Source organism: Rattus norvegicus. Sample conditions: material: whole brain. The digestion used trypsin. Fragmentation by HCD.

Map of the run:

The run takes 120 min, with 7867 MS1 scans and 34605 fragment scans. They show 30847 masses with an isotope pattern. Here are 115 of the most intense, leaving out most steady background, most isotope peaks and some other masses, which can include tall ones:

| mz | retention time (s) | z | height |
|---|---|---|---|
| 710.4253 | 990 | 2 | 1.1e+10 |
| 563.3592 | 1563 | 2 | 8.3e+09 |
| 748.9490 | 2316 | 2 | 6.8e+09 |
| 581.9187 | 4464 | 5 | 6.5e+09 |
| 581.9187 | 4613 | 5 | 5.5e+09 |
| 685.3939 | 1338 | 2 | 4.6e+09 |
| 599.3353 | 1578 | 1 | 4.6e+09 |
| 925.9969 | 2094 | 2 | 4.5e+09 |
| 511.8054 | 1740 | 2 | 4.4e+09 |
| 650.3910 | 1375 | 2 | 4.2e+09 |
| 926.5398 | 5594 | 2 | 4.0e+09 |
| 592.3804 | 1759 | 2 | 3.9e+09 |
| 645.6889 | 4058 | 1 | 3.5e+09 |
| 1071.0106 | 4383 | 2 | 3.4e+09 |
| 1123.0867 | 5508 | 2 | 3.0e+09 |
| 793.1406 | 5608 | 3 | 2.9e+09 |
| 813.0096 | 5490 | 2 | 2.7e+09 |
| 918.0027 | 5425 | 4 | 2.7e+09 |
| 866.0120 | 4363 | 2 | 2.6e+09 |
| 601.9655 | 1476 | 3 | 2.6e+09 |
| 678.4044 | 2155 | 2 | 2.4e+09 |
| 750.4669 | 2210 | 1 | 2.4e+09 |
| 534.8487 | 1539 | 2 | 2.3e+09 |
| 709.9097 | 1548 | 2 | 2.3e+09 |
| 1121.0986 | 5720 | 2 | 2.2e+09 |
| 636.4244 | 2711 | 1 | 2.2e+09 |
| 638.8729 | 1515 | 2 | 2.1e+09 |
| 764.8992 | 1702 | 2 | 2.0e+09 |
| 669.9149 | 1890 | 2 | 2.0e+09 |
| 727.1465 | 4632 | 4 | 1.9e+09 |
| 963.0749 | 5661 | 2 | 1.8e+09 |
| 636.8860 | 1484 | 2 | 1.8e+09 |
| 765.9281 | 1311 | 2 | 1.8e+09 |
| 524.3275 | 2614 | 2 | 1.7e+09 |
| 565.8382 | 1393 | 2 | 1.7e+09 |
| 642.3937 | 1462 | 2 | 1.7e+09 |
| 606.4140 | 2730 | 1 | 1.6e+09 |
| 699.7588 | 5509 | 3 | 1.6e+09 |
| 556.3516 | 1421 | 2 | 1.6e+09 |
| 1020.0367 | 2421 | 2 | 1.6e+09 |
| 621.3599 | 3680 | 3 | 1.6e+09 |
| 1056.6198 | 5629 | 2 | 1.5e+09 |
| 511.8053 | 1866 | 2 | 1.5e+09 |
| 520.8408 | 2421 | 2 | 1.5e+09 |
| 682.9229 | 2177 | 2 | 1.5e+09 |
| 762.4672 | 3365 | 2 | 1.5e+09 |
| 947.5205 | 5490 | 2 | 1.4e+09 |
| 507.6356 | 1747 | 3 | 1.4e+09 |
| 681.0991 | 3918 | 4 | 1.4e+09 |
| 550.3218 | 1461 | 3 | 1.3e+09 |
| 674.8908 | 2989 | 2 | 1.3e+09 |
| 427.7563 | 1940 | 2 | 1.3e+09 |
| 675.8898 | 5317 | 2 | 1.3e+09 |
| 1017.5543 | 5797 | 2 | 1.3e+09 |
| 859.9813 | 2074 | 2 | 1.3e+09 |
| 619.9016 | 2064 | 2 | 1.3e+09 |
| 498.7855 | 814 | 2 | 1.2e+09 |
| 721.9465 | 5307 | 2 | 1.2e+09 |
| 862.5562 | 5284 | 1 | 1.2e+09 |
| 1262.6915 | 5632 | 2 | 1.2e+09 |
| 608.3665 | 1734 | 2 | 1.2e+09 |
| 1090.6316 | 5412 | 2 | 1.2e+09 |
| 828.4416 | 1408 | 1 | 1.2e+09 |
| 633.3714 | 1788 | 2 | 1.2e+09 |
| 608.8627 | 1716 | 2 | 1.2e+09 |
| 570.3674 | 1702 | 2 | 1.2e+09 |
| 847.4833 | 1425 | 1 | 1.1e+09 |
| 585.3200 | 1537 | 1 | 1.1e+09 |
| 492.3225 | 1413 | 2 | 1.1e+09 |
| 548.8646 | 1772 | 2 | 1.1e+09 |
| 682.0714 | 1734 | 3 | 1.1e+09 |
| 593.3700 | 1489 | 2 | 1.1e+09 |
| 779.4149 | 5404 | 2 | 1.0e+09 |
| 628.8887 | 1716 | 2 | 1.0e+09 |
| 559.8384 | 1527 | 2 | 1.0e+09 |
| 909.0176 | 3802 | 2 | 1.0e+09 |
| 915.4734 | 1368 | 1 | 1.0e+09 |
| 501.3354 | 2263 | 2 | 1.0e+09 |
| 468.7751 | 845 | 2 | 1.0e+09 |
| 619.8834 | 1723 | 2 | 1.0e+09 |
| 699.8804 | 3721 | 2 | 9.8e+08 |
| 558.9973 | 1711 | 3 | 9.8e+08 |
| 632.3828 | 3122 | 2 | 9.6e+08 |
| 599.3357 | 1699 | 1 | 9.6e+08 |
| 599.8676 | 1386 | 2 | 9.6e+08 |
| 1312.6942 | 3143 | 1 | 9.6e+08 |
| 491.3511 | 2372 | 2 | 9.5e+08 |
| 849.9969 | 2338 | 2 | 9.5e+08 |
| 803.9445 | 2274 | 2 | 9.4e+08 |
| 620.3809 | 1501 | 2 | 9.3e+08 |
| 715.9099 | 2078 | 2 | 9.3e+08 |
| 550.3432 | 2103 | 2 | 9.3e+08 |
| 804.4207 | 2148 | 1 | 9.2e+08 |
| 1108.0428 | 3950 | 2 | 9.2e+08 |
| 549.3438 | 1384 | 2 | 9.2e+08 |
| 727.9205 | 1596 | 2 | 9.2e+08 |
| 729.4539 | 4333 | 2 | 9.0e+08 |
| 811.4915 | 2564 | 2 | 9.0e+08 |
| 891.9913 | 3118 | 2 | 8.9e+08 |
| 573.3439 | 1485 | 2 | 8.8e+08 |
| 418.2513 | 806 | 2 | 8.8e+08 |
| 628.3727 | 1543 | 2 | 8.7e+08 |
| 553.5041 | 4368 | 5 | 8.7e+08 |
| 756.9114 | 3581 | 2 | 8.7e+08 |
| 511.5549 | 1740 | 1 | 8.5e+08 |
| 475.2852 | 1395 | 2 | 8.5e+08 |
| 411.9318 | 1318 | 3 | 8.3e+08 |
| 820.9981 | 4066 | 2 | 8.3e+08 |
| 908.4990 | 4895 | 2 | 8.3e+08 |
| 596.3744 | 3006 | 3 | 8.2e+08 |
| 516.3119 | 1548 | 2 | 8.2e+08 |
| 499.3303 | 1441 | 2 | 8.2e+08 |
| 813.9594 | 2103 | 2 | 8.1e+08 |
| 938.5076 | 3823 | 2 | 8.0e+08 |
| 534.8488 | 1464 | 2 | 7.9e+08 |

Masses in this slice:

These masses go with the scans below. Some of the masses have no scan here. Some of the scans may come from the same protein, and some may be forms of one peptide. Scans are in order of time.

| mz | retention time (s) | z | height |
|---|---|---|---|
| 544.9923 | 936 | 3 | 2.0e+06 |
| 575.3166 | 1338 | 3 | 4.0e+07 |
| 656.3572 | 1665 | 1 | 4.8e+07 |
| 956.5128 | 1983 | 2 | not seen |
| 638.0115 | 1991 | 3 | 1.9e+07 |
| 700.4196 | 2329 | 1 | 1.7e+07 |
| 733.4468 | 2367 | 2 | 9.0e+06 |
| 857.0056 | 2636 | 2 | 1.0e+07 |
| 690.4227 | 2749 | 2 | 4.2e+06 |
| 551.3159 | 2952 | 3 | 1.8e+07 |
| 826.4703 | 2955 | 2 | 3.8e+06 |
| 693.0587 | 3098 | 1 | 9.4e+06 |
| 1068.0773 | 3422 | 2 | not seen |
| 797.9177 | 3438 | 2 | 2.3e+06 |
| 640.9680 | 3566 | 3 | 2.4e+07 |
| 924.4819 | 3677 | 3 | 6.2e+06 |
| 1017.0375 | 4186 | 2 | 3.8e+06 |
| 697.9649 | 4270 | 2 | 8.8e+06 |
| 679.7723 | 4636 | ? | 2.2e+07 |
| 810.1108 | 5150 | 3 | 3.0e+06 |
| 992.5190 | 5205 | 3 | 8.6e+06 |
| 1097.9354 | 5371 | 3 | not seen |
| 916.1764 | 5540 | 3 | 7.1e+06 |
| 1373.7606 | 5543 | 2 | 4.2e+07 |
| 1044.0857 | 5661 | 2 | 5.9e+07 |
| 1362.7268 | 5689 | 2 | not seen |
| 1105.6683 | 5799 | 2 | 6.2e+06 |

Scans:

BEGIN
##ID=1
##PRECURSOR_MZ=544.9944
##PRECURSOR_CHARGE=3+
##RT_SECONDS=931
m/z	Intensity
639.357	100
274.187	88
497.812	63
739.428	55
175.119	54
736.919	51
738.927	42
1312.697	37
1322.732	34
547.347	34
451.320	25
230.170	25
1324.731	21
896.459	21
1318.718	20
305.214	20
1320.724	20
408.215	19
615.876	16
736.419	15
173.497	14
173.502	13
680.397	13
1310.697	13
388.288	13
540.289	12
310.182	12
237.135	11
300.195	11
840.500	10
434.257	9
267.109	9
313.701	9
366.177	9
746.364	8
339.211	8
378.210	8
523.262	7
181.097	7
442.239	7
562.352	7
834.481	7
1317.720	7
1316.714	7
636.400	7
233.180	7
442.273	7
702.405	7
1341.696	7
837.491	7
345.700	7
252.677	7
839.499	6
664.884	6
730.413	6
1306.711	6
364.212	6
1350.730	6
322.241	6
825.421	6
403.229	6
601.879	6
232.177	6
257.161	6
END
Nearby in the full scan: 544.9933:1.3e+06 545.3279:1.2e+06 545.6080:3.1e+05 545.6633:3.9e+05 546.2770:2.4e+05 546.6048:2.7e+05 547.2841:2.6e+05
Peptide candidates:
- (tmtpro)-K(tmtpro)AADVHEVR [99%]
Fragment matches: 175.119 (y1), 257.161 (y2-NH3), 274.187 (y2), 305.214 (tag ion), 366.177 (VHE internal), 403.229 (y3), 497.812 (b4²⁺), 523.262 (y4-NH3), 540.289 (y4), 547.347 (b5²⁺), 615.876 (b6²⁺), 639.357 (y5), 680.397 (b7²⁺), 825.421 (y7), 896.459 (y8)

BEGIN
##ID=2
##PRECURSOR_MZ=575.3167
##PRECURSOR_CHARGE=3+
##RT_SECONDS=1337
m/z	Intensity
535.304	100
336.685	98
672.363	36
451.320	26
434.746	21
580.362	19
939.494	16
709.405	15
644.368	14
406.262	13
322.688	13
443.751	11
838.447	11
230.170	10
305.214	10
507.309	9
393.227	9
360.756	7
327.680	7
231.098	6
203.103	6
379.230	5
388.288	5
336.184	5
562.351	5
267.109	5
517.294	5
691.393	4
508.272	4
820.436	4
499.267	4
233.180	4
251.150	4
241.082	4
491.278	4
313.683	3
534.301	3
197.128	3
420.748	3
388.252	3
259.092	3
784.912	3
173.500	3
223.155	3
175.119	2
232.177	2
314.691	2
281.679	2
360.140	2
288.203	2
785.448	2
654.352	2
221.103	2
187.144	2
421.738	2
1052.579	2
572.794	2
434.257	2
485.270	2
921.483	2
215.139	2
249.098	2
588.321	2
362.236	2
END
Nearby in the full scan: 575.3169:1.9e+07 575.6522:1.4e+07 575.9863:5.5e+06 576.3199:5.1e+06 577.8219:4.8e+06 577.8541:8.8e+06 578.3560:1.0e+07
Peptide candidates:
- (tmtpro)-TEHLTEEEK(tmtpro) [99%]
Fragment matches: 187.144 (LT-CO internal), 197.128 (LT-H2O internal), 203.103 (TE-CO internal), 215.139 (LT internal), 223.155 (HL-CO internal), 231.098 (TE internal), 241.082 (EE-H2O internal), 249.098 (EH-H2O internal), 251.150 (HL internal), 259.092 (EE internal), 267.109 (EH internal), 281.679 (y2-H2O²⁺), 305.214 (tag ion), 327.680 (b3-H2O²⁺), 336.685 (b3²⁺), 360.140 (TEE internal), 393.227 (b4²⁺), 406.262 (b1), 434.746 (b5-H2O²⁺), 443.751 (b5²⁺), 451.320 (y1), 499.267 (b6-H2O²⁺), 507.309 (a2), 508.272 (b6²⁺), 517.294 (b2-H2O), 535.304 (b2), 562.351 (y2-H2O), 572.794 (b7²⁺), 580.362 (y2), 644.368 (a3), 654.352 (b3-H2O), 672.363 (b3), 691.393 (y3-H2O), 709.405 (y3), 785.448 (b4), 820.436 (y4-H2O), 838.447 (y4), 921.483 (y5-H2O), 939.494 (y5), 1052.579 (y6)

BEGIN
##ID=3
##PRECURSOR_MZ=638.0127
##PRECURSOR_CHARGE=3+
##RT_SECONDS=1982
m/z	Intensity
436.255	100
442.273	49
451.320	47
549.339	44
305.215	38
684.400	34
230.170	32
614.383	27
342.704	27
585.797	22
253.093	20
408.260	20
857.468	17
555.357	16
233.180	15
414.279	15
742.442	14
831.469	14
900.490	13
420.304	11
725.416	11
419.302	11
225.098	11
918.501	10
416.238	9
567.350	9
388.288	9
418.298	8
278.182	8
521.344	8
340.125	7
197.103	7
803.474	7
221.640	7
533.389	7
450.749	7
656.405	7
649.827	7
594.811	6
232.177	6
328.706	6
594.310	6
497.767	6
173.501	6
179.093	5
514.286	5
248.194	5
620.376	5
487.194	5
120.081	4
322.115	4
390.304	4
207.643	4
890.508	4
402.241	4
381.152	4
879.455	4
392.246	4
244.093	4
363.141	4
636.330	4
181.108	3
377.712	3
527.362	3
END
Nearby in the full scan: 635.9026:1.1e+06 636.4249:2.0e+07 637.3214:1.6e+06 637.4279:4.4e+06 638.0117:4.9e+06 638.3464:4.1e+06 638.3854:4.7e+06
Peptide candidates:
- (tmtpro)-HLEFSHDQYK(tmtpro) [99%]
Fragment matches: 120.081 (imm F), 197.103 (SH-CO internal), 221.640 (b1²⁺), 225.098 (SH internal), 244.093 (DQ internal), 253.093 (HD internal), 278.182 (b2²⁺), 305.215 (tag ion), 322.115 (SHD-H2O internal), 340.125 (SHD internal), 342.704 (b3²⁺), 381.152 (HDQ internal), 414.279 (a1), 416.238 (b4²⁺), 442.273 (b1), 450.749 (b5-H2O²⁺), 451.320 (y1), 487.194 (FSHD internal), 497.767 (y5²⁺), 527.362 (a2), 555.357 (b2), 585.797 (b7²⁺), 614.383 (y2), 649.827 (b8²⁺), 656.405 (a3), 684.400 (b3), 725.416 (y3-NH3), 742.442 (y3), 803.474 (a4), 831.469 (b4), 857.468 (y4), 890.508 (a5), 900.490 (b5-H2O), 918.501 (b5)

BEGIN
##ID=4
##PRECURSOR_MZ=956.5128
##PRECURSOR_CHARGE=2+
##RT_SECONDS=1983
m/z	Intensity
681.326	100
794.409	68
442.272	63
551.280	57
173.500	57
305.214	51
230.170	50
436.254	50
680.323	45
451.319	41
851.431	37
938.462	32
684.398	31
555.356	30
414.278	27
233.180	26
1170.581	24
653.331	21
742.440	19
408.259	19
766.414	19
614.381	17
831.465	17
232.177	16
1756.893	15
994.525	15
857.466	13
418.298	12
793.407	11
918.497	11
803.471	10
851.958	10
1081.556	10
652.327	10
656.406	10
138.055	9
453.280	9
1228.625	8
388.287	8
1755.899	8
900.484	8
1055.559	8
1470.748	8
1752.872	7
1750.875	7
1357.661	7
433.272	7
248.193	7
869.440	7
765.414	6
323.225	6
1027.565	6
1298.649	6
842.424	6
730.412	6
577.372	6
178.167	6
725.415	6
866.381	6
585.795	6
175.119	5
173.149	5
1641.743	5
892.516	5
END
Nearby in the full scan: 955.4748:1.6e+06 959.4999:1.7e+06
Same neutral mass as scan 3, in a different charge state and at about the same time. Shared peaks include that scan's b3, b4, b5, b7²⁺, y1, y2, y3 and y4.
Peptide candidates:
- (tmtpro)-HLEFSHDQYK(tmtpro) [99%]
Fragment matches: 305.214 (tag ion), 414.278 (a1), 442.272 (b1), 451.319 (y1), 555.356 (b2), 585.795 (b7²⁺), 614.381 (y2), 656.406 (a3), 684.398 (b3), 725.415 (y3-NH3), 742.440 (y3), 803.471 (a4), 831.465 (b4), 857.466 (y4), 900.484 (b5-H2O), 918.497 (b5), 994.525 (y5), 1027.565 (a6), 1055.559 (b6), 1081.556 (y6), 1170.581 (b7), 1228.625 (y7), 1298.649 (b8), 1357.661 (y8), 1470.748 (y9)

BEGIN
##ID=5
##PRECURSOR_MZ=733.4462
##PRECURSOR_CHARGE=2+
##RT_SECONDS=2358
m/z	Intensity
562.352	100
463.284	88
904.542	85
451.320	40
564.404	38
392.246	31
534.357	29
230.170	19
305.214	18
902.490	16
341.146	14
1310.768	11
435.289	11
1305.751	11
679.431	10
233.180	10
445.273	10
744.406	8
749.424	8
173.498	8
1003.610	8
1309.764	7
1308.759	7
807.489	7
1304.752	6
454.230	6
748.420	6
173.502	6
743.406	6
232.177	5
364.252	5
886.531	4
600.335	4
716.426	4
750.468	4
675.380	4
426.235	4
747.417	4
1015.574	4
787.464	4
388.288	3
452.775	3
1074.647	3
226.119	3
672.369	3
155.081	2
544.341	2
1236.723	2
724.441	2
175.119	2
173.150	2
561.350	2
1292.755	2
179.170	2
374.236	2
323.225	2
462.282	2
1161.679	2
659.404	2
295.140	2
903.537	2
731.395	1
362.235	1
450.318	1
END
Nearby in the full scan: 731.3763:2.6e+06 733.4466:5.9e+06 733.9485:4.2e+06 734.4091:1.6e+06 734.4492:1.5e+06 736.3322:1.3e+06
Peptide candidates:
- (tmtpro)-SLGPQDLK(tmtpro) [95%]
Fragment matches: 155.081 (GP internal), 226.119 (PQ internal), 305.214 (tag ion), 341.146 (PQD internal), 364.252 (a1), 392.246 (b1), 451.320 (y1), 452.775 (y5²⁺), 454.230 (PQDL internal), 534.357 (a3), 544.341 (b3-H2O), 562.352 (b3), 564.404 (y2), 659.404 (b4), 679.431 (y3), 724.441 (precursor-H2O²⁺), 787.464 (b5), 807.489 (y4), 886.531 (y5-H2O), 902.490 (b6), 904.542 (y5), 1015.574 (b7), 1074.647 (y7)

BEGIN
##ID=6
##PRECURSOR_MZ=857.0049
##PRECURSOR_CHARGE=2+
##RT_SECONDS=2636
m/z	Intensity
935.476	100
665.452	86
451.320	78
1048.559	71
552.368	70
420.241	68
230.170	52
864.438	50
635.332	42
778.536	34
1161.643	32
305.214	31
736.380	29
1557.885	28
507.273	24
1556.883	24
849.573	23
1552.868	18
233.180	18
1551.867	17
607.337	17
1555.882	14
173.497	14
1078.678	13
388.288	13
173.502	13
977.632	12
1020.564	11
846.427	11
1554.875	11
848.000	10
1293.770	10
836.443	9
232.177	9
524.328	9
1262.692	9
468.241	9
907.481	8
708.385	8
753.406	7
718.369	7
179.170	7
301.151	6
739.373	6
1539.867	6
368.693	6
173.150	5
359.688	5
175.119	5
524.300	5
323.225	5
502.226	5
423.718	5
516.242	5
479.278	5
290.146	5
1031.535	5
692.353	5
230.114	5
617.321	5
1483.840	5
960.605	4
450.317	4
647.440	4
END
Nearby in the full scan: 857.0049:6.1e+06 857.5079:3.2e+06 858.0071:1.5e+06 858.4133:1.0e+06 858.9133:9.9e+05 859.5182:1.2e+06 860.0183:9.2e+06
Peptide candidates:
- (tmtpro)-DSQTQAILTK(tmtpro) [99%]
Fragment matches: 230.114 (QT internal), 301.151 (TQA internal), 305.214 (tag ion), 420.241 (b1), 451.320 (y1), 479.278 (a2), 507.273 (b2), 552.368 (y2), 607.337 (a3), 617.321 (b3-H2O), 635.332 (b3), 647.440 (y3-H2O), 665.452 (y3), 708.385 (a4), 718.369 (b4-H2O), 736.380 (b4), 778.536 (y4), 836.443 (a5), 846.427 (b5-H2O), 848.000 (precursor-H2O²⁺), 849.573 (y5), 864.438 (b5), 907.481 (a6), 935.476 (b6), 960.605 (y6-NH3), 977.632 (y6), 1020.564 (a7), 1031.535 (b7-NH3), 1048.559 (b7), 1078.678 (y7), 1161.643 (b8), 1262.692 (b9), 1293.770 (y9)

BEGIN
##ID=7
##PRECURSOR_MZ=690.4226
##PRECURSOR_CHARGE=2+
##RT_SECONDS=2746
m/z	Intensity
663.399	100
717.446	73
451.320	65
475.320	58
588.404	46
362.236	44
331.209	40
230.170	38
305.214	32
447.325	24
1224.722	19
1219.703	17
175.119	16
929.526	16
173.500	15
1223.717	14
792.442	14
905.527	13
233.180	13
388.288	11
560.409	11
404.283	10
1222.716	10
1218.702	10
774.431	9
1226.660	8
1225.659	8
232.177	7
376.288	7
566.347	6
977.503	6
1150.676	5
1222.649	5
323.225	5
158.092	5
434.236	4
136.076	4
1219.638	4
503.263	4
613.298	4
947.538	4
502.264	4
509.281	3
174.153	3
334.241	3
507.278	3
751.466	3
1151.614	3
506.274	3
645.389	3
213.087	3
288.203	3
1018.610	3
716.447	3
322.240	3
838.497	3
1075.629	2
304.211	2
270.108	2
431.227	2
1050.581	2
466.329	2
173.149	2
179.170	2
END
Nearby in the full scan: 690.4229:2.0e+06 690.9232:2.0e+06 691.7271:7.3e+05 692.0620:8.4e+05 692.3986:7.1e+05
Peptide candidates:
- (tmtpro)-GILEPDK(tmtpro) [98%]
Fragment matches: 213.087 (PD internal), 305.214 (tag ion), 334.241 (a1), 362.236 (b1), 447.325 (a2), 451.320 (y1), 475.320 (b2), 560.409 (a3), 566.347 (y2), 588.404 (b3), 645.389 (y3-H2O), 663.399 (y3), 717.446 (b4), 774.431 (y4-H2O), 792.442 (y4), 905.527 (y5), 929.526 (b6), 1018.610 (y6)

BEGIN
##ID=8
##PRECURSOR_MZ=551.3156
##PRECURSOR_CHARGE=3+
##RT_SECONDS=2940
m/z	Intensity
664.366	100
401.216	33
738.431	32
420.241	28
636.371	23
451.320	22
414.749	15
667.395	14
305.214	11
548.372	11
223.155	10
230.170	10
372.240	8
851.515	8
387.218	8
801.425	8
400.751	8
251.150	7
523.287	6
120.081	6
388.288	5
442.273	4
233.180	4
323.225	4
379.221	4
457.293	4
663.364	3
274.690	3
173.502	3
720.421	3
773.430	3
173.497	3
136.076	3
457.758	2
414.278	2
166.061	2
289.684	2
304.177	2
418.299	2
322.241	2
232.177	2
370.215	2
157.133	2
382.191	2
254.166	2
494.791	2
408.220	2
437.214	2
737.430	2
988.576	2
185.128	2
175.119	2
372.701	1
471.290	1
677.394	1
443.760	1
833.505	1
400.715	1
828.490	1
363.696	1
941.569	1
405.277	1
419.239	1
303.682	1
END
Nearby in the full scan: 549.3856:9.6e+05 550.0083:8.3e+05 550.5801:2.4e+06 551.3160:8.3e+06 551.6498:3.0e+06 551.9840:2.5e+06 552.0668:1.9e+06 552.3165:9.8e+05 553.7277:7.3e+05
Peptide candidates:
- (tmtpro)-DMIHIADTK(tmtpro) [99%]
Fragment matches: 157.133 (IA-CO internal), 185.128 (IA internal), 223.155 (IH-CO internal), 251.150 (IH internal), 305.214 (tag ion), 382.191 (MIH internal), 401.216 (b4²⁺), 420.241 (b1), 437.214 (HIAD internal), 451.320 (y1), 457.758 (b5²⁺), 494.791 (y6²⁺), 523.287 (a2), 636.371 (a3), 664.366 (b3), 667.395 (y3), 720.421 (y4-H2O), 738.431 (y4), 773.430 (a4), 801.425 (b4), 833.505 (y5-H2O), 851.515 (y5), 988.576 (y6)

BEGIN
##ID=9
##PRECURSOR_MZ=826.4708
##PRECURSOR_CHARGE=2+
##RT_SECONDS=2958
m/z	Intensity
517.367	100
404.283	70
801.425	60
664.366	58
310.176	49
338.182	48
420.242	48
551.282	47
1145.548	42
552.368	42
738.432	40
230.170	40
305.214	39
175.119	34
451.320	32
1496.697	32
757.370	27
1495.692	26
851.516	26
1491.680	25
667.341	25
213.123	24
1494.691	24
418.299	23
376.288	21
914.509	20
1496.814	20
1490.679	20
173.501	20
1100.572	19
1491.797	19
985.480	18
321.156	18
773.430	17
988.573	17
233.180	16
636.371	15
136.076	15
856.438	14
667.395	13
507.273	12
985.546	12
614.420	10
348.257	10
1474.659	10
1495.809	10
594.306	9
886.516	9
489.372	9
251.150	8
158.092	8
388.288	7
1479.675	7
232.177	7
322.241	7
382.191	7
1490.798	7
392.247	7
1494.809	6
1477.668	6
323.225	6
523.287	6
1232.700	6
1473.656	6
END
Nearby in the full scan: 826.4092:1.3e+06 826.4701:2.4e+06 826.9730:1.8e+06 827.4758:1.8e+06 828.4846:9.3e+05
The same neutral mass as scan 8, in a different charge state and at about the same time. Recurring here: that scan's b1, b3, b4, y1, y3, y4, y5 and y6.
Peptide candidates:
- (tmtpro)-DMIHIADTK(tmtpro) [99%]
Fragment matches: 305.214 (tag ion), 382.191 (MIH internal), 392.247 (a1), 420.242 (b1), 451.320 (y1), 523.287 (a2), 551.282 (b2), 552.368 (y2), 636.371 (a3), 664.366 (b3), 667.395 (y3), 738.432 (y4), 773.430 (a4), 801.425 (b4), 851.516 (y5), 886.516 (a5), 914.509 (b5), 985.546 (b6), 988.573 (y6), 1100.572 (b7), 1232.700 (y8)

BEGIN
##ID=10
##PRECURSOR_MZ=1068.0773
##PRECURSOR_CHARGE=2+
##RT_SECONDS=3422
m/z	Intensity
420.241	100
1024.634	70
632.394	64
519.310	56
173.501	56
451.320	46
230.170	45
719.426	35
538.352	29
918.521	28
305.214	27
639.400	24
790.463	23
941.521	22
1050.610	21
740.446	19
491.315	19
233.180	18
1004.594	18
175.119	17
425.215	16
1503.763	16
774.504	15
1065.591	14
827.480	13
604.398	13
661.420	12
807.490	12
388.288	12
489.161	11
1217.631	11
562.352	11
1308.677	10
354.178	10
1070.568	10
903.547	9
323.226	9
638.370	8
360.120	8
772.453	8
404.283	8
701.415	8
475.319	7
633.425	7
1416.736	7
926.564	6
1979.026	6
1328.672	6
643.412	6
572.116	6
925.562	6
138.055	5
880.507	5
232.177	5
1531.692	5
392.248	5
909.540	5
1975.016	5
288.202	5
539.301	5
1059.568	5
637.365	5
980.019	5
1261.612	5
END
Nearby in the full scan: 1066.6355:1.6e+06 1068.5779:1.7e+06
Peptide candidates:
- (tmtpro)-DVISAQFENSTTSK(tmtpro) [99%]
Fragment matches: 305.214 (tag ion), 392.248 (a1), 420.241 (b1), 451.320 (y1), 491.315 (a2), 519.310 (b2), 538.352 (y2), 604.398 (a3), 632.394 (b3), 639.400 (y3), 701.415 (b4-H2O), 719.426 (b4), 740.446 (y4), 772.453 (b5-H2O), 790.463 (b5), 827.480 (y5), 918.521 (b6), 941.521 (y6), 1059.568 (precursor-NH3²⁺), 1065.591 (b7), 1070.568 (y7), 1217.631 (y8), 1308.677 (b9), 1328.672 (y9-NH3), 1416.736 (y10), 1503.763 (y11)

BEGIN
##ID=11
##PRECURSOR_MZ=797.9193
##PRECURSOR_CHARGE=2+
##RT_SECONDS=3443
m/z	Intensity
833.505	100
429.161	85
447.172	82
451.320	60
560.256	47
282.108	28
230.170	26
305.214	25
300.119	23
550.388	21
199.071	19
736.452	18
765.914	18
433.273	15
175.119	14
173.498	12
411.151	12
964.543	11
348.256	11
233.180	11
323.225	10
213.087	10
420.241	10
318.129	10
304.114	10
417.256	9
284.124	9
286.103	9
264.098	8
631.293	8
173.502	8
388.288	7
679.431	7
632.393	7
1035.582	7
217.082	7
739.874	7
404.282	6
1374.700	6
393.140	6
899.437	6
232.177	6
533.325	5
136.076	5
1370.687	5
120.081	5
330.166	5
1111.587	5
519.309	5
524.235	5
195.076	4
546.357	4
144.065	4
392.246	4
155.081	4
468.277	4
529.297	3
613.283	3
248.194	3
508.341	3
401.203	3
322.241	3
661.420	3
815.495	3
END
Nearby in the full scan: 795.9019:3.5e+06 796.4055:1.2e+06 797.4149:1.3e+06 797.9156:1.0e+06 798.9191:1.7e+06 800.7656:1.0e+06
Peptide candidates:
- (ac)-TSSEIAMPGEVK(tmtpro) [99%]
Fragment matches: 144.065 (b1), 155.081 (PG internal), 199.071 (SE-H2O internal), 213.087 (b2-H2O), 217.082 (SE internal), 284.124 (PGE internal), 286.103 (SSE-H2O internal), 300.119 (b3-H2O), 304.114 (SSE internal), 305.214 (tag ion), 318.129 (b3), 330.166 (SEI internal), 401.203 (SEIA internal), 429.161 (b4-H2O), 447.172 (b4), 451.320 (y1), 550.388 (y2), 560.256 (b5), 613.283 (b6-H2O), 631.293 (b6), 661.420 (y3-H2O), 679.431 (y3), 736.452 (y4), 815.495 (y5-H2O), 833.505 (y5), 964.543 (y6), 1035.582 (y7)

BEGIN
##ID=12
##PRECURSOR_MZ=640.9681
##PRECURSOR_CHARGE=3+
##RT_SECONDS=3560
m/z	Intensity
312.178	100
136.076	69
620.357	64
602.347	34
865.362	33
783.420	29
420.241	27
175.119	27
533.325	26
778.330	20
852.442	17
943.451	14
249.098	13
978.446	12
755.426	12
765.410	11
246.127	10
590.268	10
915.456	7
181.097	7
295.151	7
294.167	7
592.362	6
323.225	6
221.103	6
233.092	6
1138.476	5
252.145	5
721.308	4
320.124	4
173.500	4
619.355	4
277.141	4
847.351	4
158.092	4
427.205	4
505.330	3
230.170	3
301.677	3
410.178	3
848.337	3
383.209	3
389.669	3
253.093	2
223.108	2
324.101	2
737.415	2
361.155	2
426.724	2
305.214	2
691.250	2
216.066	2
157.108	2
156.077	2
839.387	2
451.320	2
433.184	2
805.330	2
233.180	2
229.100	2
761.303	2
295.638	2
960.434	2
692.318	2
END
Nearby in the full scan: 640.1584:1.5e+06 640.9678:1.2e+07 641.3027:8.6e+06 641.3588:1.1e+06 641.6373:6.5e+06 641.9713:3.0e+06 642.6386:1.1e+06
Peptide candidates:
- (tmtpro)-DLSYC(cam)LSGMYDHR [99%]
Fragment matches: 136.076 (imm Y), 157.108 (y1-H2O), 158.092 (y1-NH3), 175.119 (y1), 253.093 (DH internal), 294.167 (y2-H2O), 295.151 (y2-NH3), 295.638 (y4²⁺), 305.214 (tag ion), 312.178 (y2), 324.101 (YC(cam) internal), 361.155 (y5²⁺), 389.669 (y6²⁺), 410.178 (y3-NH3), 420.241 (b1), 427.205 (y3), 433.184 (y7²⁺), 505.330 (a2), 533.325 (b2), 590.268 (y4), 592.362 (a3), 602.347 (b3-H2O), 620.357 (b3), 721.308 (y5), 755.426 (a4), 761.303 (y6-NH3), 765.410 (b4-H2O), 778.330 (y6), 783.420 (b4), 847.351 (y7-H2O), 848.337 (y7-NH3), 865.362 (y7), 915.456 (a5), 943.451 (b5), 960.434 (y8-H2O), 978.446 (y8), 1138.476 (y9)

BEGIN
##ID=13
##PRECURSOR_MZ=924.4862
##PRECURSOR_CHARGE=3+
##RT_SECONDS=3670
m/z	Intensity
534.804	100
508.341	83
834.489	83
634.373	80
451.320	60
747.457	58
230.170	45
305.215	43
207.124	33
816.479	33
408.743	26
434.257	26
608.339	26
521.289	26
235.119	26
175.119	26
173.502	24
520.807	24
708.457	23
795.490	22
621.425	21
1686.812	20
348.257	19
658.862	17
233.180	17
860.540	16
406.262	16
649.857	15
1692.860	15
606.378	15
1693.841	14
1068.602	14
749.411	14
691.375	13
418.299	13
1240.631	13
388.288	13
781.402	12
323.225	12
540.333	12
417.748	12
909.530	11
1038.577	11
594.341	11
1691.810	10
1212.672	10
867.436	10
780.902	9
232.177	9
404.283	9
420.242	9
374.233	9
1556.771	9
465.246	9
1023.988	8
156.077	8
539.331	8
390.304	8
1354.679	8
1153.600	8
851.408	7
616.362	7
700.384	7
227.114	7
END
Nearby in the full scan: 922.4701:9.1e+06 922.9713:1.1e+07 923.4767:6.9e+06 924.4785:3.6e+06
Peptide candidates:
- (tmtpro)-ESLISPHFTTNSDENSSIGK(tmtpro) [99%]
Fragment matches: 207.124 (PH-CO internal), 235.119 (PH internal), 305.215 (tag ion), 406.262 (a1), 434.257 (b1), 451.320 (y1), 508.341 (y2), 521.289 (b2), 534.804 (b7²⁺), 606.378 (a3), 608.339 (b8²⁺), 616.362 (b3-H2O), 621.425 (y3), 634.373 (b3), 649.857 (b9-H2O²⁺), 658.862 (b9²⁺), 700.384 (b10-H2O²⁺), 708.457 (y4), 747.457 (b4), 795.490 (y5), 816.479 (b5-H2O), 834.489 (b5), 867.436 (b13²⁺), 909.530 (y6), 1023.988 (b16-NH3²⁺), 1038.577 (y7), 1068.602 (b7), 1153.600 (y8), 1240.631 (y9), 1354.679 (y10), 1556.771 (y12), 1686.812 (y13-NH3)

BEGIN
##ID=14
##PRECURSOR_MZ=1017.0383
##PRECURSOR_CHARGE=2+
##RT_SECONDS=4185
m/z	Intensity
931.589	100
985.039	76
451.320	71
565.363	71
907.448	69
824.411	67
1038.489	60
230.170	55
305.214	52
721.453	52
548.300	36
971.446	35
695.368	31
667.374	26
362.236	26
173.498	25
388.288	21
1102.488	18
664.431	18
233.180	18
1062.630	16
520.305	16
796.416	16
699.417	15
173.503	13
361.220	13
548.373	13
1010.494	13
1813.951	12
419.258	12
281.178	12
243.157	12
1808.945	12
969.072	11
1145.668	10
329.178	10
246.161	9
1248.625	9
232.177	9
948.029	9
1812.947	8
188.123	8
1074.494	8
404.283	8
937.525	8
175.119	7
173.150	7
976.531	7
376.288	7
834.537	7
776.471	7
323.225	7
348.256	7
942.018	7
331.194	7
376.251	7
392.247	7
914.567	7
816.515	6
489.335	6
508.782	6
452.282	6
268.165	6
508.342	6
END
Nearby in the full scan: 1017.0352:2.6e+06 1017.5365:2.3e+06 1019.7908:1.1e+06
Peptide candidates:
- (tmtpro)-GGEFEM(ox)MPLGVNK(tmtpro) [99%]
Fragment matches: 268.165 (PLG internal), 305.214 (tag ion), 362.236 (b1), 419.258 (b2), 451.320 (y1), 520.305 (a3), 548.300 (b3), 565.363 (y2), 664.431 (y3), 667.374 (a4), 695.368 (b4), 721.453 (y4), 796.416 (a5), 824.411 (b5), 834.537 (y5), 907.448 (b6-CH4SO), 914.567 (y6-NH3), 931.589 (y6), 971.446 (b6), 985.039 (precursor-CH4SO²⁺), 1038.489 (b7-CH4SO), 1062.630 (y7), 1074.494 (a7), 1102.488 (b7), 1145.668 (y8-CH4SO), 1248.625 (b9-CH4SO)

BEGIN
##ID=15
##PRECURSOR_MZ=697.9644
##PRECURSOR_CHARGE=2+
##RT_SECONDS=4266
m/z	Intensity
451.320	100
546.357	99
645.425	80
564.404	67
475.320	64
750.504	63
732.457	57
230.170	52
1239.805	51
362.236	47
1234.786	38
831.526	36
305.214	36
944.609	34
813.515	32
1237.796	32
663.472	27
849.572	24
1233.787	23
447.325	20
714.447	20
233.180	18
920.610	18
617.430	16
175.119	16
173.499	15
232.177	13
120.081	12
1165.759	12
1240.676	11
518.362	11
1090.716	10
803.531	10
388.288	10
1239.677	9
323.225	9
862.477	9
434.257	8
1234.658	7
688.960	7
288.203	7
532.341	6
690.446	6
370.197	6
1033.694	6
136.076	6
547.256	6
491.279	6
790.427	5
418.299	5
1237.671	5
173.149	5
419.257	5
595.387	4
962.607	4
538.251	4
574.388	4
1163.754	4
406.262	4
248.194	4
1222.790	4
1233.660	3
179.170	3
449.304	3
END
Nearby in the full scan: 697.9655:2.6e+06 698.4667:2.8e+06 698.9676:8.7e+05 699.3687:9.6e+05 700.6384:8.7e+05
Peptide candidates:
- (tmtpro)-GLAVSVLK(tmtpro) [99%]
Fragment matches: 305.214 (tag ion), 362.236 (b1), 447.325 (a2), 451.320 (y1), 475.320 (b2), 518.362 (a3), 546.357 (b3), 564.404 (y2), 617.430 (a4), 645.425 (b4), 663.472 (y3), 688.960 (precursor-H2O²⁺), 714.447 (b5-H2O), 732.457 (b5), 750.504 (y4), 803.531 (a6), 813.515 (b6-H2O), 831.526 (b6), 849.572 (y5), 920.610 (y6), 944.609 (b7), 1033.694 (y7)

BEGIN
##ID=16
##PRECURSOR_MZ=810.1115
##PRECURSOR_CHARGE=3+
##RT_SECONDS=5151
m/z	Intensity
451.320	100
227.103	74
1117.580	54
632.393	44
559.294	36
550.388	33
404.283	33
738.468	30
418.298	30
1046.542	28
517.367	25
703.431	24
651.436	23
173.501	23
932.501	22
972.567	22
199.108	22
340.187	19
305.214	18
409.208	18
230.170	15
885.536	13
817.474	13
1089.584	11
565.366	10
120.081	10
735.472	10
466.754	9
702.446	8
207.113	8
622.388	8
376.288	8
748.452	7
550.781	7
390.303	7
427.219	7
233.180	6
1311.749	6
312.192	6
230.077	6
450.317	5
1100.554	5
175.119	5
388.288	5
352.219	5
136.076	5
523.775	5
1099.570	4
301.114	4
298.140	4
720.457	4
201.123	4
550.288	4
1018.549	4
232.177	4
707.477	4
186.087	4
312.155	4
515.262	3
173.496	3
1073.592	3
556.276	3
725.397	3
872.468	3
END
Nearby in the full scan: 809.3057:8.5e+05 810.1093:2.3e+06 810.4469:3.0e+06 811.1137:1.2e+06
Peptide candidates:
- (tmtpro)-VLDANDNAPEISFSTVK(tmtpro) [99%]
Fragment matches: 120.081 (imm F), 186.087 (AN internal), 199.108 (PE-CO internal), 201.123 (IS internal), 227.103 (PE internal), 230.077 (ND internal), 298.140 (APE internal), 301.114 (DAN internal), 305.214 (tag ion), 340.187 (PEI internal), 376.288 (a1), 404.283 (b1), 427.219 (PEIS internal), 451.320 (y1), 517.367 (b2), 550.388 (y2), 632.393 (b3), 651.436 (y3), 703.431 (b4), 720.457 (y4-H2O), 738.468 (y4), 817.474 (b5), 885.536 (y5), 932.501 (b6), 972.567 (y6), 1018.549 (a7), 1046.542 (b7), 1089.584 (a8), 1099.570 (b8-H2O), 1100.554 (b8-NH3), 1117.580 (b8), 1311.749 (y9)

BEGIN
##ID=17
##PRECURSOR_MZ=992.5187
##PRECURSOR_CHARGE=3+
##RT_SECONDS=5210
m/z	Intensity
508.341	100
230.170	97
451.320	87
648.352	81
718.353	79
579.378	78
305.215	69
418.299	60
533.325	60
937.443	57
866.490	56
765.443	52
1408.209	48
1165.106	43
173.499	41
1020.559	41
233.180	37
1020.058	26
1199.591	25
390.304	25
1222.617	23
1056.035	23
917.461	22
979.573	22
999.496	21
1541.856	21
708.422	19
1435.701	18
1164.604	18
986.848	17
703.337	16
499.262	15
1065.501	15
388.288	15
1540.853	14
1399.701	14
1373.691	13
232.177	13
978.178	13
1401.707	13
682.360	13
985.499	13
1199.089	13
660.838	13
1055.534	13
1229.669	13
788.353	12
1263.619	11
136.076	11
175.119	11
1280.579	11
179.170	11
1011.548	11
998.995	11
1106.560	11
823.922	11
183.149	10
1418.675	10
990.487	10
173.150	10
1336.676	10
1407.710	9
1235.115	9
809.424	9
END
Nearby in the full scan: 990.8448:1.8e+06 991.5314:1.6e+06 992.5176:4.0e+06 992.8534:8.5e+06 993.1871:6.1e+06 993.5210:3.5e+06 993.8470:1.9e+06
Peptide candidates:
- (tmtpro)-LDDSSDQVRDPITSYLTGEAGK(tmtpro) [99%]
Fragment matches: 136.076 (imm Y), 305.215 (tag ion), 390.304 (a1), 418.299 (b1), 451.320 (y1), 499.262 (DQVR internal), 508.341 (y2), 533.325 (b2), 579.378 (y3), 648.352 (b3), 660.838 (b9²⁺), 708.422 (y4), 718.353 (b10²⁺), 765.443 (y5), 866.490 (y6), 917.461 (b14²⁺), 937.443 (b6), 979.573 (y7), 986.848 (precursor-NH3³⁺), 990.487 (b15-NH3²⁺), 998.995 (b15²⁺), 999.496 (b15²⁺ isotope), 1011.548 (y16-NH3²⁺), 1020.058 (y16²⁺), 1020.559 (y16²⁺ isotope), 1055.534 (b16²⁺), 1056.035 (b16²⁺ isotope), 1065.501 (b7), 1164.604 (y19²⁺), 1165.106 (y19²⁺ isotope), 1199.089 (b19²⁺), 1199.591 (b19²⁺ isotope), 1229.669 (y9), 1407.710 (a10), 1418.675 (b10-NH3), 1435.701 (b10), 1540.853 (y12), 1541.856 (y12 isotope)

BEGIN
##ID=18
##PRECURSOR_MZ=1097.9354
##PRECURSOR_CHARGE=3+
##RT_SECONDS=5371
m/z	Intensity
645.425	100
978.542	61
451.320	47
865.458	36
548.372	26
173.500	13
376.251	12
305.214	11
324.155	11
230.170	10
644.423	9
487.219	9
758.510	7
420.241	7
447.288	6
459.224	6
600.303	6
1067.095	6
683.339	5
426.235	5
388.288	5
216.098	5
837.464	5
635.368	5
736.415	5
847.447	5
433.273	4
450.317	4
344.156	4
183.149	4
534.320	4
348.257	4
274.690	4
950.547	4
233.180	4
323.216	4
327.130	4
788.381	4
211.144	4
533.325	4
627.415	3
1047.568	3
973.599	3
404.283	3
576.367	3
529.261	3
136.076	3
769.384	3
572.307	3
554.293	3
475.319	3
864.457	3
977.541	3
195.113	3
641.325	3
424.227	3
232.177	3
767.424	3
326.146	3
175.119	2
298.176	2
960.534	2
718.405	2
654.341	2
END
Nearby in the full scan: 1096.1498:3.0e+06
Peptide candidates:
- (tmtpro)-AASTTELPPEYLTSPLSQQSQLPPK(tmtpro) [99%]
Fragment matches: 136.076 (imm Y), 183.149 (LP-CO internal), 195.113 (PP internal), 211.144 (LP internal), 216.098 (SQ internal), 274.690 (y2²⁺), 298.176 (SPL internal), 305.214 (tag ion), 323.216 (y3²⁺), 324.155 (PPE internal), 326.146 (SQQ-H2O internal), 344.156 (SQQ internal), 348.257 (a1), 376.251 (b1), 426.235 (PLSQ internal), 447.288 (b2), 451.320 (y1), 487.219 (PPEY internal), 534.320 (b3), 548.372 (y2), 554.293 (PLSQQ internal), 600.303 (PPEYL internal), 627.415 (y3-H2O), 635.368 (b4), 641.325 (PLSQQS internal), 645.425 (y3), 718.405 (b5-H2O), 736.415 (b5), 758.510 (y4), 837.464 (a6), 847.447 (b6-H2O), 865.458 (b6), 950.547 (a7), 960.534 (b7-H2O), 973.599 (y6), 978.542 (b7)

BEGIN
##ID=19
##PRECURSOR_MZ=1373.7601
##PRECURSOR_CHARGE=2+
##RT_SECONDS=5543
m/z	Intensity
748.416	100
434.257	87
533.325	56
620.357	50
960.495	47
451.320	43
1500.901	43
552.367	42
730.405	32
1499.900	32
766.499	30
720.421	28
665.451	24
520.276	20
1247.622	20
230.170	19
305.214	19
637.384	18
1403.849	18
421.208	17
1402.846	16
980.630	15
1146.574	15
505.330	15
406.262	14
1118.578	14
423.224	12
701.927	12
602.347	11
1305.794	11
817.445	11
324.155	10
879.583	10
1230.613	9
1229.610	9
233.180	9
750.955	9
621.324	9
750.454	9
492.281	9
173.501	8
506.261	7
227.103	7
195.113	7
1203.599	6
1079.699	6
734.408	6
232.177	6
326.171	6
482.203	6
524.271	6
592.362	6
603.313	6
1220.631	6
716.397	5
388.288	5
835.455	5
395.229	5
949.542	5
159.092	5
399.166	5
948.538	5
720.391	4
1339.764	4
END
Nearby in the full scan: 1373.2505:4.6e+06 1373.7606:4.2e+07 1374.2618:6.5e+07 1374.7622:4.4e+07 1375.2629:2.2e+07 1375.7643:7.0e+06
Peptide candidates:
- (tmtpro)-EVSQPDWTPPPEVTLTLTK(tmtpro) [99%]
Fragment matches: 159.092 (imm W), 195.113 (PP internal), 227.103 (PE internal), 305.214 (tag ion), 324.155 (PPE internal), 326.171 (PEV internal), 399.166 (PDW internal), 406.262 (a1), 421.208 (PPPE internal), 423.224 (PPEV internal), 434.257 (b1), 451.320 (y1), 505.330 (a2), 520.276 (PPPEV internal), 524.271 (PPEVT internal), 533.325 (b2), 552.367 (y2), 592.362 (a3), 602.347 (b3-H2O), 620.357 (b3), 621.324 (PPPEVT internal), 665.451 (y3), 701.927 (y10²⁺), 720.421 (a4), 730.405 (b4-H2O), 748.416 (b4), 750.454 (y11²⁺), 750.955 (y11²⁺ isotope), 766.499 (y4), 879.583 (y5), 960.495 (b6), 980.630 (y6), 1079.699 (y7), 1118.578 (a7), 1146.574 (b7), 1229.610 (b8-H2O), 1230.613 (b8-H2O isotope), 1247.622 (b8), 1305.794 (y9), 1402.846 (y10), 1403.849 (y10 isotope), 1499.900 (y11), 1500.901 (y11 isotope)

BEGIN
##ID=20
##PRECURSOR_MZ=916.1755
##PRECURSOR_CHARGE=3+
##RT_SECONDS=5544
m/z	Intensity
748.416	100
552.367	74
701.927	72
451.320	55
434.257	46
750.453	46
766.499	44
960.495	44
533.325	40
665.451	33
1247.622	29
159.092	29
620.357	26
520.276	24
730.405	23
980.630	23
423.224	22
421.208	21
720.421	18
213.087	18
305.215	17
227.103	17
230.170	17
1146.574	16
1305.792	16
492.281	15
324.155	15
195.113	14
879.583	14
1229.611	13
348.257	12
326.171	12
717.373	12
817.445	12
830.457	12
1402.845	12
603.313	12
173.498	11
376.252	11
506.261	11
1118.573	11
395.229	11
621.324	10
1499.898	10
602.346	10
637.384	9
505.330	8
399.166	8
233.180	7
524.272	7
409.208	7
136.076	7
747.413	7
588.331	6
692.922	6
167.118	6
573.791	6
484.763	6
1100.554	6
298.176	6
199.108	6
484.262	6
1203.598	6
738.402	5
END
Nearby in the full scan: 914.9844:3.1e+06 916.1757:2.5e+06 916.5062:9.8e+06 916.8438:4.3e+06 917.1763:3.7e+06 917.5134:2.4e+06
The same neutral mass as scan 19, in a different charge state and at about the same time. Recurring here: that scan's y4, y5, y6, y9, y10, y10²⁺, y11 and y11²⁺.
Peptide candidates:
- (tmtpro)-EVSQPDWTPPPEVTLTLTK(tmtpro) [99%]
Fragment matches: 159.092 (imm W), 167.118 (PP-CO internal), 195.113 (PP internal), 199.108 (TP internal), 213.087 (PD internal), 227.103 (PE internal), 305.215 (tag ion), 324.155 (PPE internal), 326.171 (PEV internal), 399.166 (PDW internal), 421.208 (PPPE internal), 423.224 (PPEV internal), 434.257 (b1), 451.320 (y1), 505.330 (a2), 520.276 (PPPEV internal), 524.272 (PPEVT internal), 533.325 (b2), 552.367 (y2), 602.346 (b3-H2O), 620.357 (b3), 621.324 (PPPEVT internal), 665.451 (y3), 692.922 (y10-H2O²⁺), 701.927 (y10²⁺), 720.421 (a4), 730.405 (b4-H2O), 748.416 (b4), 750.453 (y11²⁺), 766.499 (y4), 879.583 (y5), 960.495 (b6), 980.630 (y6), 1118.573 (a7), 1146.574 (b7), 1229.611 (b8-H2O), 1247.622 (b8), 1305.792 (y9), 1402.845 (y10), 1499.898 (y11)

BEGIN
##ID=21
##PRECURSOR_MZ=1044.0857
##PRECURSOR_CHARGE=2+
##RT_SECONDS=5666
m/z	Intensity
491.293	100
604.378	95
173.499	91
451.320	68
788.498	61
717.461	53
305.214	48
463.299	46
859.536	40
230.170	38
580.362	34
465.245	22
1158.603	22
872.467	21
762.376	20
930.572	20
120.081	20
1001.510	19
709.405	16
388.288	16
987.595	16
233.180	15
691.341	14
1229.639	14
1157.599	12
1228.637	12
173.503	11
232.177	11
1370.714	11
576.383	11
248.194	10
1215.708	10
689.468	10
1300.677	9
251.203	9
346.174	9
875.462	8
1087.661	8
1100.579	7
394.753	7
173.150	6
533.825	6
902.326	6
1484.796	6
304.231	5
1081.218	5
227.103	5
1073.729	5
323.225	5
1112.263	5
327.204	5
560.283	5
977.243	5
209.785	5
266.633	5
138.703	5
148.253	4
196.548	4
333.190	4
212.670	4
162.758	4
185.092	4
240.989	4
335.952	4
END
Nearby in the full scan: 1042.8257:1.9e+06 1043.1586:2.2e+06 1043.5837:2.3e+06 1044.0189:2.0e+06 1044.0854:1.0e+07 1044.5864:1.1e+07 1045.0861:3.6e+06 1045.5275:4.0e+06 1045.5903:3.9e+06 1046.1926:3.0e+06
Peptide candidates:
- (tmtpro)-WLLAAAGVEYEEK(tmtpro) [99%]
Fragment matches: 305.214 (tag ion), 327.204 (LAAA internal), 451.320 (y1), 463.299 (a1), 491.293 (b1), 576.383 (a2), 580.362 (y2), 604.378 (b2), 689.468 (a3), 709.405 (y3), 717.461 (b3), 788.498 (b4), 859.536 (b5), 872.467 (y4), 930.572 (b6), 987.595 (b7), 1001.510 (y5), 1100.579 (y6), 1157.599 (y7), 1215.708 (b9), 1228.637 (y8), 1229.639 (y8 isotope), 1370.714 (y10)

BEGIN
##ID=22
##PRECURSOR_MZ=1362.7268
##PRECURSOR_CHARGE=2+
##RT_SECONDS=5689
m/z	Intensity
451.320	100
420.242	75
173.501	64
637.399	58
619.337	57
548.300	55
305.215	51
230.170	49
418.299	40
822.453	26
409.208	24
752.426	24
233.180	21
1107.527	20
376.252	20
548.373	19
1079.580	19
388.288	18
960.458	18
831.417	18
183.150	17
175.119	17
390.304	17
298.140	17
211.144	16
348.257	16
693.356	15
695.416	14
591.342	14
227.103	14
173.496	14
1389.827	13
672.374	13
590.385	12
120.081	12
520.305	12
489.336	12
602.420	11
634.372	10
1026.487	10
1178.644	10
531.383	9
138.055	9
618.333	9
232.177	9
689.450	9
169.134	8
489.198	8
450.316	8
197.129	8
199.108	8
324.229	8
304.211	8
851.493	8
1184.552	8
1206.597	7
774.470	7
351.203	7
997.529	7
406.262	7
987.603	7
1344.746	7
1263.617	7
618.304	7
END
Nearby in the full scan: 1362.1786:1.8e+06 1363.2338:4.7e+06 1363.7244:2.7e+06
Peptide candidates:
- (tmtpro)-DQAPDEFVGLGLVGGNVDWK(tmtpro) [99%]
Fragment matches: 120.081 (imm F), 305.215 (tag ion), 420.242 (b1), 451.320 (y1), 489.198 (PDEF internal), 520.305 (a2), 548.300 (b2), 591.342 (a3), 619.337 (b3), 637.399 (y2), 752.426 (y3), 831.417 (b5), 851.493 (y4), 960.458 (b6), 1079.580 (y7), 1107.527 (b7), 1178.644 (y8), 1206.597 (b8), 1263.617 (b9)

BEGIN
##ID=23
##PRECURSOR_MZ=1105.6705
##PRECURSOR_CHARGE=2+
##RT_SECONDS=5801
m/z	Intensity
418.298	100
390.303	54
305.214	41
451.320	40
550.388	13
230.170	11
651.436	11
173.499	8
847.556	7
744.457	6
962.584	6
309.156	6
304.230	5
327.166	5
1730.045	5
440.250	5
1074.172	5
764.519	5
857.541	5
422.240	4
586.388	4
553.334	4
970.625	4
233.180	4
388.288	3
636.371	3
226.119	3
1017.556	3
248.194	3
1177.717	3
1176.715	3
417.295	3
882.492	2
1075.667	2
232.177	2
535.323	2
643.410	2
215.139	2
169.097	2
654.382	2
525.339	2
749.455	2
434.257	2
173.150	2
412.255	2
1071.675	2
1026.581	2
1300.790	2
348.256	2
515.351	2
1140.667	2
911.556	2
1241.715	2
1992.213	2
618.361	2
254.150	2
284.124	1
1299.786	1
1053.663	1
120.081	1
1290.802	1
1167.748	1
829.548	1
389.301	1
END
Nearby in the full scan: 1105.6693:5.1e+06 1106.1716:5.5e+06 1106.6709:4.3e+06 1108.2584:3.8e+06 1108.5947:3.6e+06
Peptide candidates:
- (tmtpro)-IPAGTILTLDM(ox)LTVK(tmtpro) [99%]
Fragment matches: 169.097 (PA internal), 215.139 (TI internal), 226.119 (PAG internal), 305.214 (tag ion), 327.166 (PAGT internal), 390.303 (a1), 418.298 (b1), 440.250 (PAGTI internal), 451.320 (y1), 515.351 (b2), 550.388 (y2), 553.334 (PAGTIL internal), 586.388 (b3), 643.410 (b4), 651.436 (y3), 744.457 (b5), 764.519 (y4), 829.548 (a6), 847.556 (y5-CH4SO), 857.541 (b6), 911.556 (y5), 962.584 (y6-CH4SO), 970.625 (b7), 1026.581 (y6), 1053.663 (b8-H2O), 1071.675 (b8), 1075.667 (y7-CH4SO), 1176.715 (y8-CH4SO), 1177.717 (y8-CH4SO isotope), 1299.786 (b10), 1300.790 (b10 isotope)

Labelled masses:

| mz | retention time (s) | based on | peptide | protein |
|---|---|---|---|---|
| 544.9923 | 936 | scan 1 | (tmtpro)-K(tmtpro)AADVHEVR | Pkm |
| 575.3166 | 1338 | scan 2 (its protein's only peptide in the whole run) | (tmtpro)-TEHLTEEEK(tmtpro) | Ankrd13a (rests on one peptide) |
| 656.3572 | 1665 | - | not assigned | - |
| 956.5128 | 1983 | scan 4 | (tmtpro)-HLEFSHDQYK(tmtpro) | Nans |
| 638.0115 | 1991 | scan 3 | (tmtpro)-HLEFSHDQYK(tmtpro) | Nans |
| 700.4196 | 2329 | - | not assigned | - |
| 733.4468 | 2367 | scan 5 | (tmtpro)-SLGPQDLK(tmtpro) | a variant or close relative of Ank3 |
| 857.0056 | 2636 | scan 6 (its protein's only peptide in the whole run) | (tmtpro)-DSQTQAILTK(tmtpro) | Gps1 (rests on one peptide) |
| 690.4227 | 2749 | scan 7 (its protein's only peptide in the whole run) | (tmtpro)-GILEPDK(tmtpro) | Slitrk5 (rests on one peptide) |
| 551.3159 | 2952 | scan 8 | (tmtpro)-DMIHIADTK(tmtpro) | Eif3l |
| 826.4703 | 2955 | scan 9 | (tmtpro)-DMIHIADTK(tmtpro) | Eif3l |
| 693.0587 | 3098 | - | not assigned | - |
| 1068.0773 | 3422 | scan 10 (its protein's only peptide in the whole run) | (tmtpro)-DVISAQFENSTTSK(tmtpro) | Zmym4 (rests on one peptide) |
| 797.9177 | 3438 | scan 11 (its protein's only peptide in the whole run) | (ac)-TSSEIAMPGEVK(tmtpro) | Aldh1a2 (rests on one peptide) |
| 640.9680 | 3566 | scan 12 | (tmtpro)-DLSYC(cam)LSGMYDHR | Hnrnpf |
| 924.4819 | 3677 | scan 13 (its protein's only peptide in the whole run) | (tmtpro)-ESLISPHFTTNSDENSSIGK(tmtpro) | Lrba (rests on one peptide) |
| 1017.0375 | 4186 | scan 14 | (tmtpro)-GGEFEM(ox)MPLGVNK(tmtpro) | Mug1 |
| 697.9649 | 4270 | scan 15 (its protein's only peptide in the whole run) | (tmtpro)-GLAVSVLK(tmtpro) | Mms19 (rests on one peptide) |
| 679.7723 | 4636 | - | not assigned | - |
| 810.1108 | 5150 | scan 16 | (tmtpro)-VLDANDNAPEISFSTVK(tmtpro) | Pcdh10 |
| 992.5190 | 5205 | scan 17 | (tmtpro)-LDDSSDQVRDPITSYLTGEAGK(tmtpro) | Ank3 |
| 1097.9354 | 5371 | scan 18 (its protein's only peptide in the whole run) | (tmtpro)-AASTTELPPEYLTSPLSQQSQLPPK(tmtpro) | Hgs (rests on one peptide) |
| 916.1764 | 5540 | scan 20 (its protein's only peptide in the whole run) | (tmtpro)-EVSQPDWTPPPEVTLTLTK(tmtpro) | Pdia4 (rests on one peptide) |
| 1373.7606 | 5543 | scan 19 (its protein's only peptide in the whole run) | (tmtpro)-EVSQPDWTPPPEVTLTLTK(tmtpro) | Pdia4 (rests on one peptide) |
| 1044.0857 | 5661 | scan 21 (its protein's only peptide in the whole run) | (tmtpro)-WLLAAAGVEYEEK(tmtpro) | Gsta6 (rests on one peptide) |
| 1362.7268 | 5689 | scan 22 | (tmtpro)-DQAPDEFVGLGLVGGNVDWK(tmtpro) | Arfgef1 |
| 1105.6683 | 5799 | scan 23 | (tmtpro)-IPAGTILTLDM(ox)LTVK(tmtpro) | Nans |

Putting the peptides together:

- Scans 3, 4 and 23: 2 peptides of N-acetylneuraminate-9-phosphate synthase (Nans, A0A8I6GKW3). These scans cover residues 87-96 and 301-315 of its 363 residues.
- Scans 5 and 17: 2 peptides of Ankyrin 3 (Ank3, A0ABK0M8U1) or of its close relatives.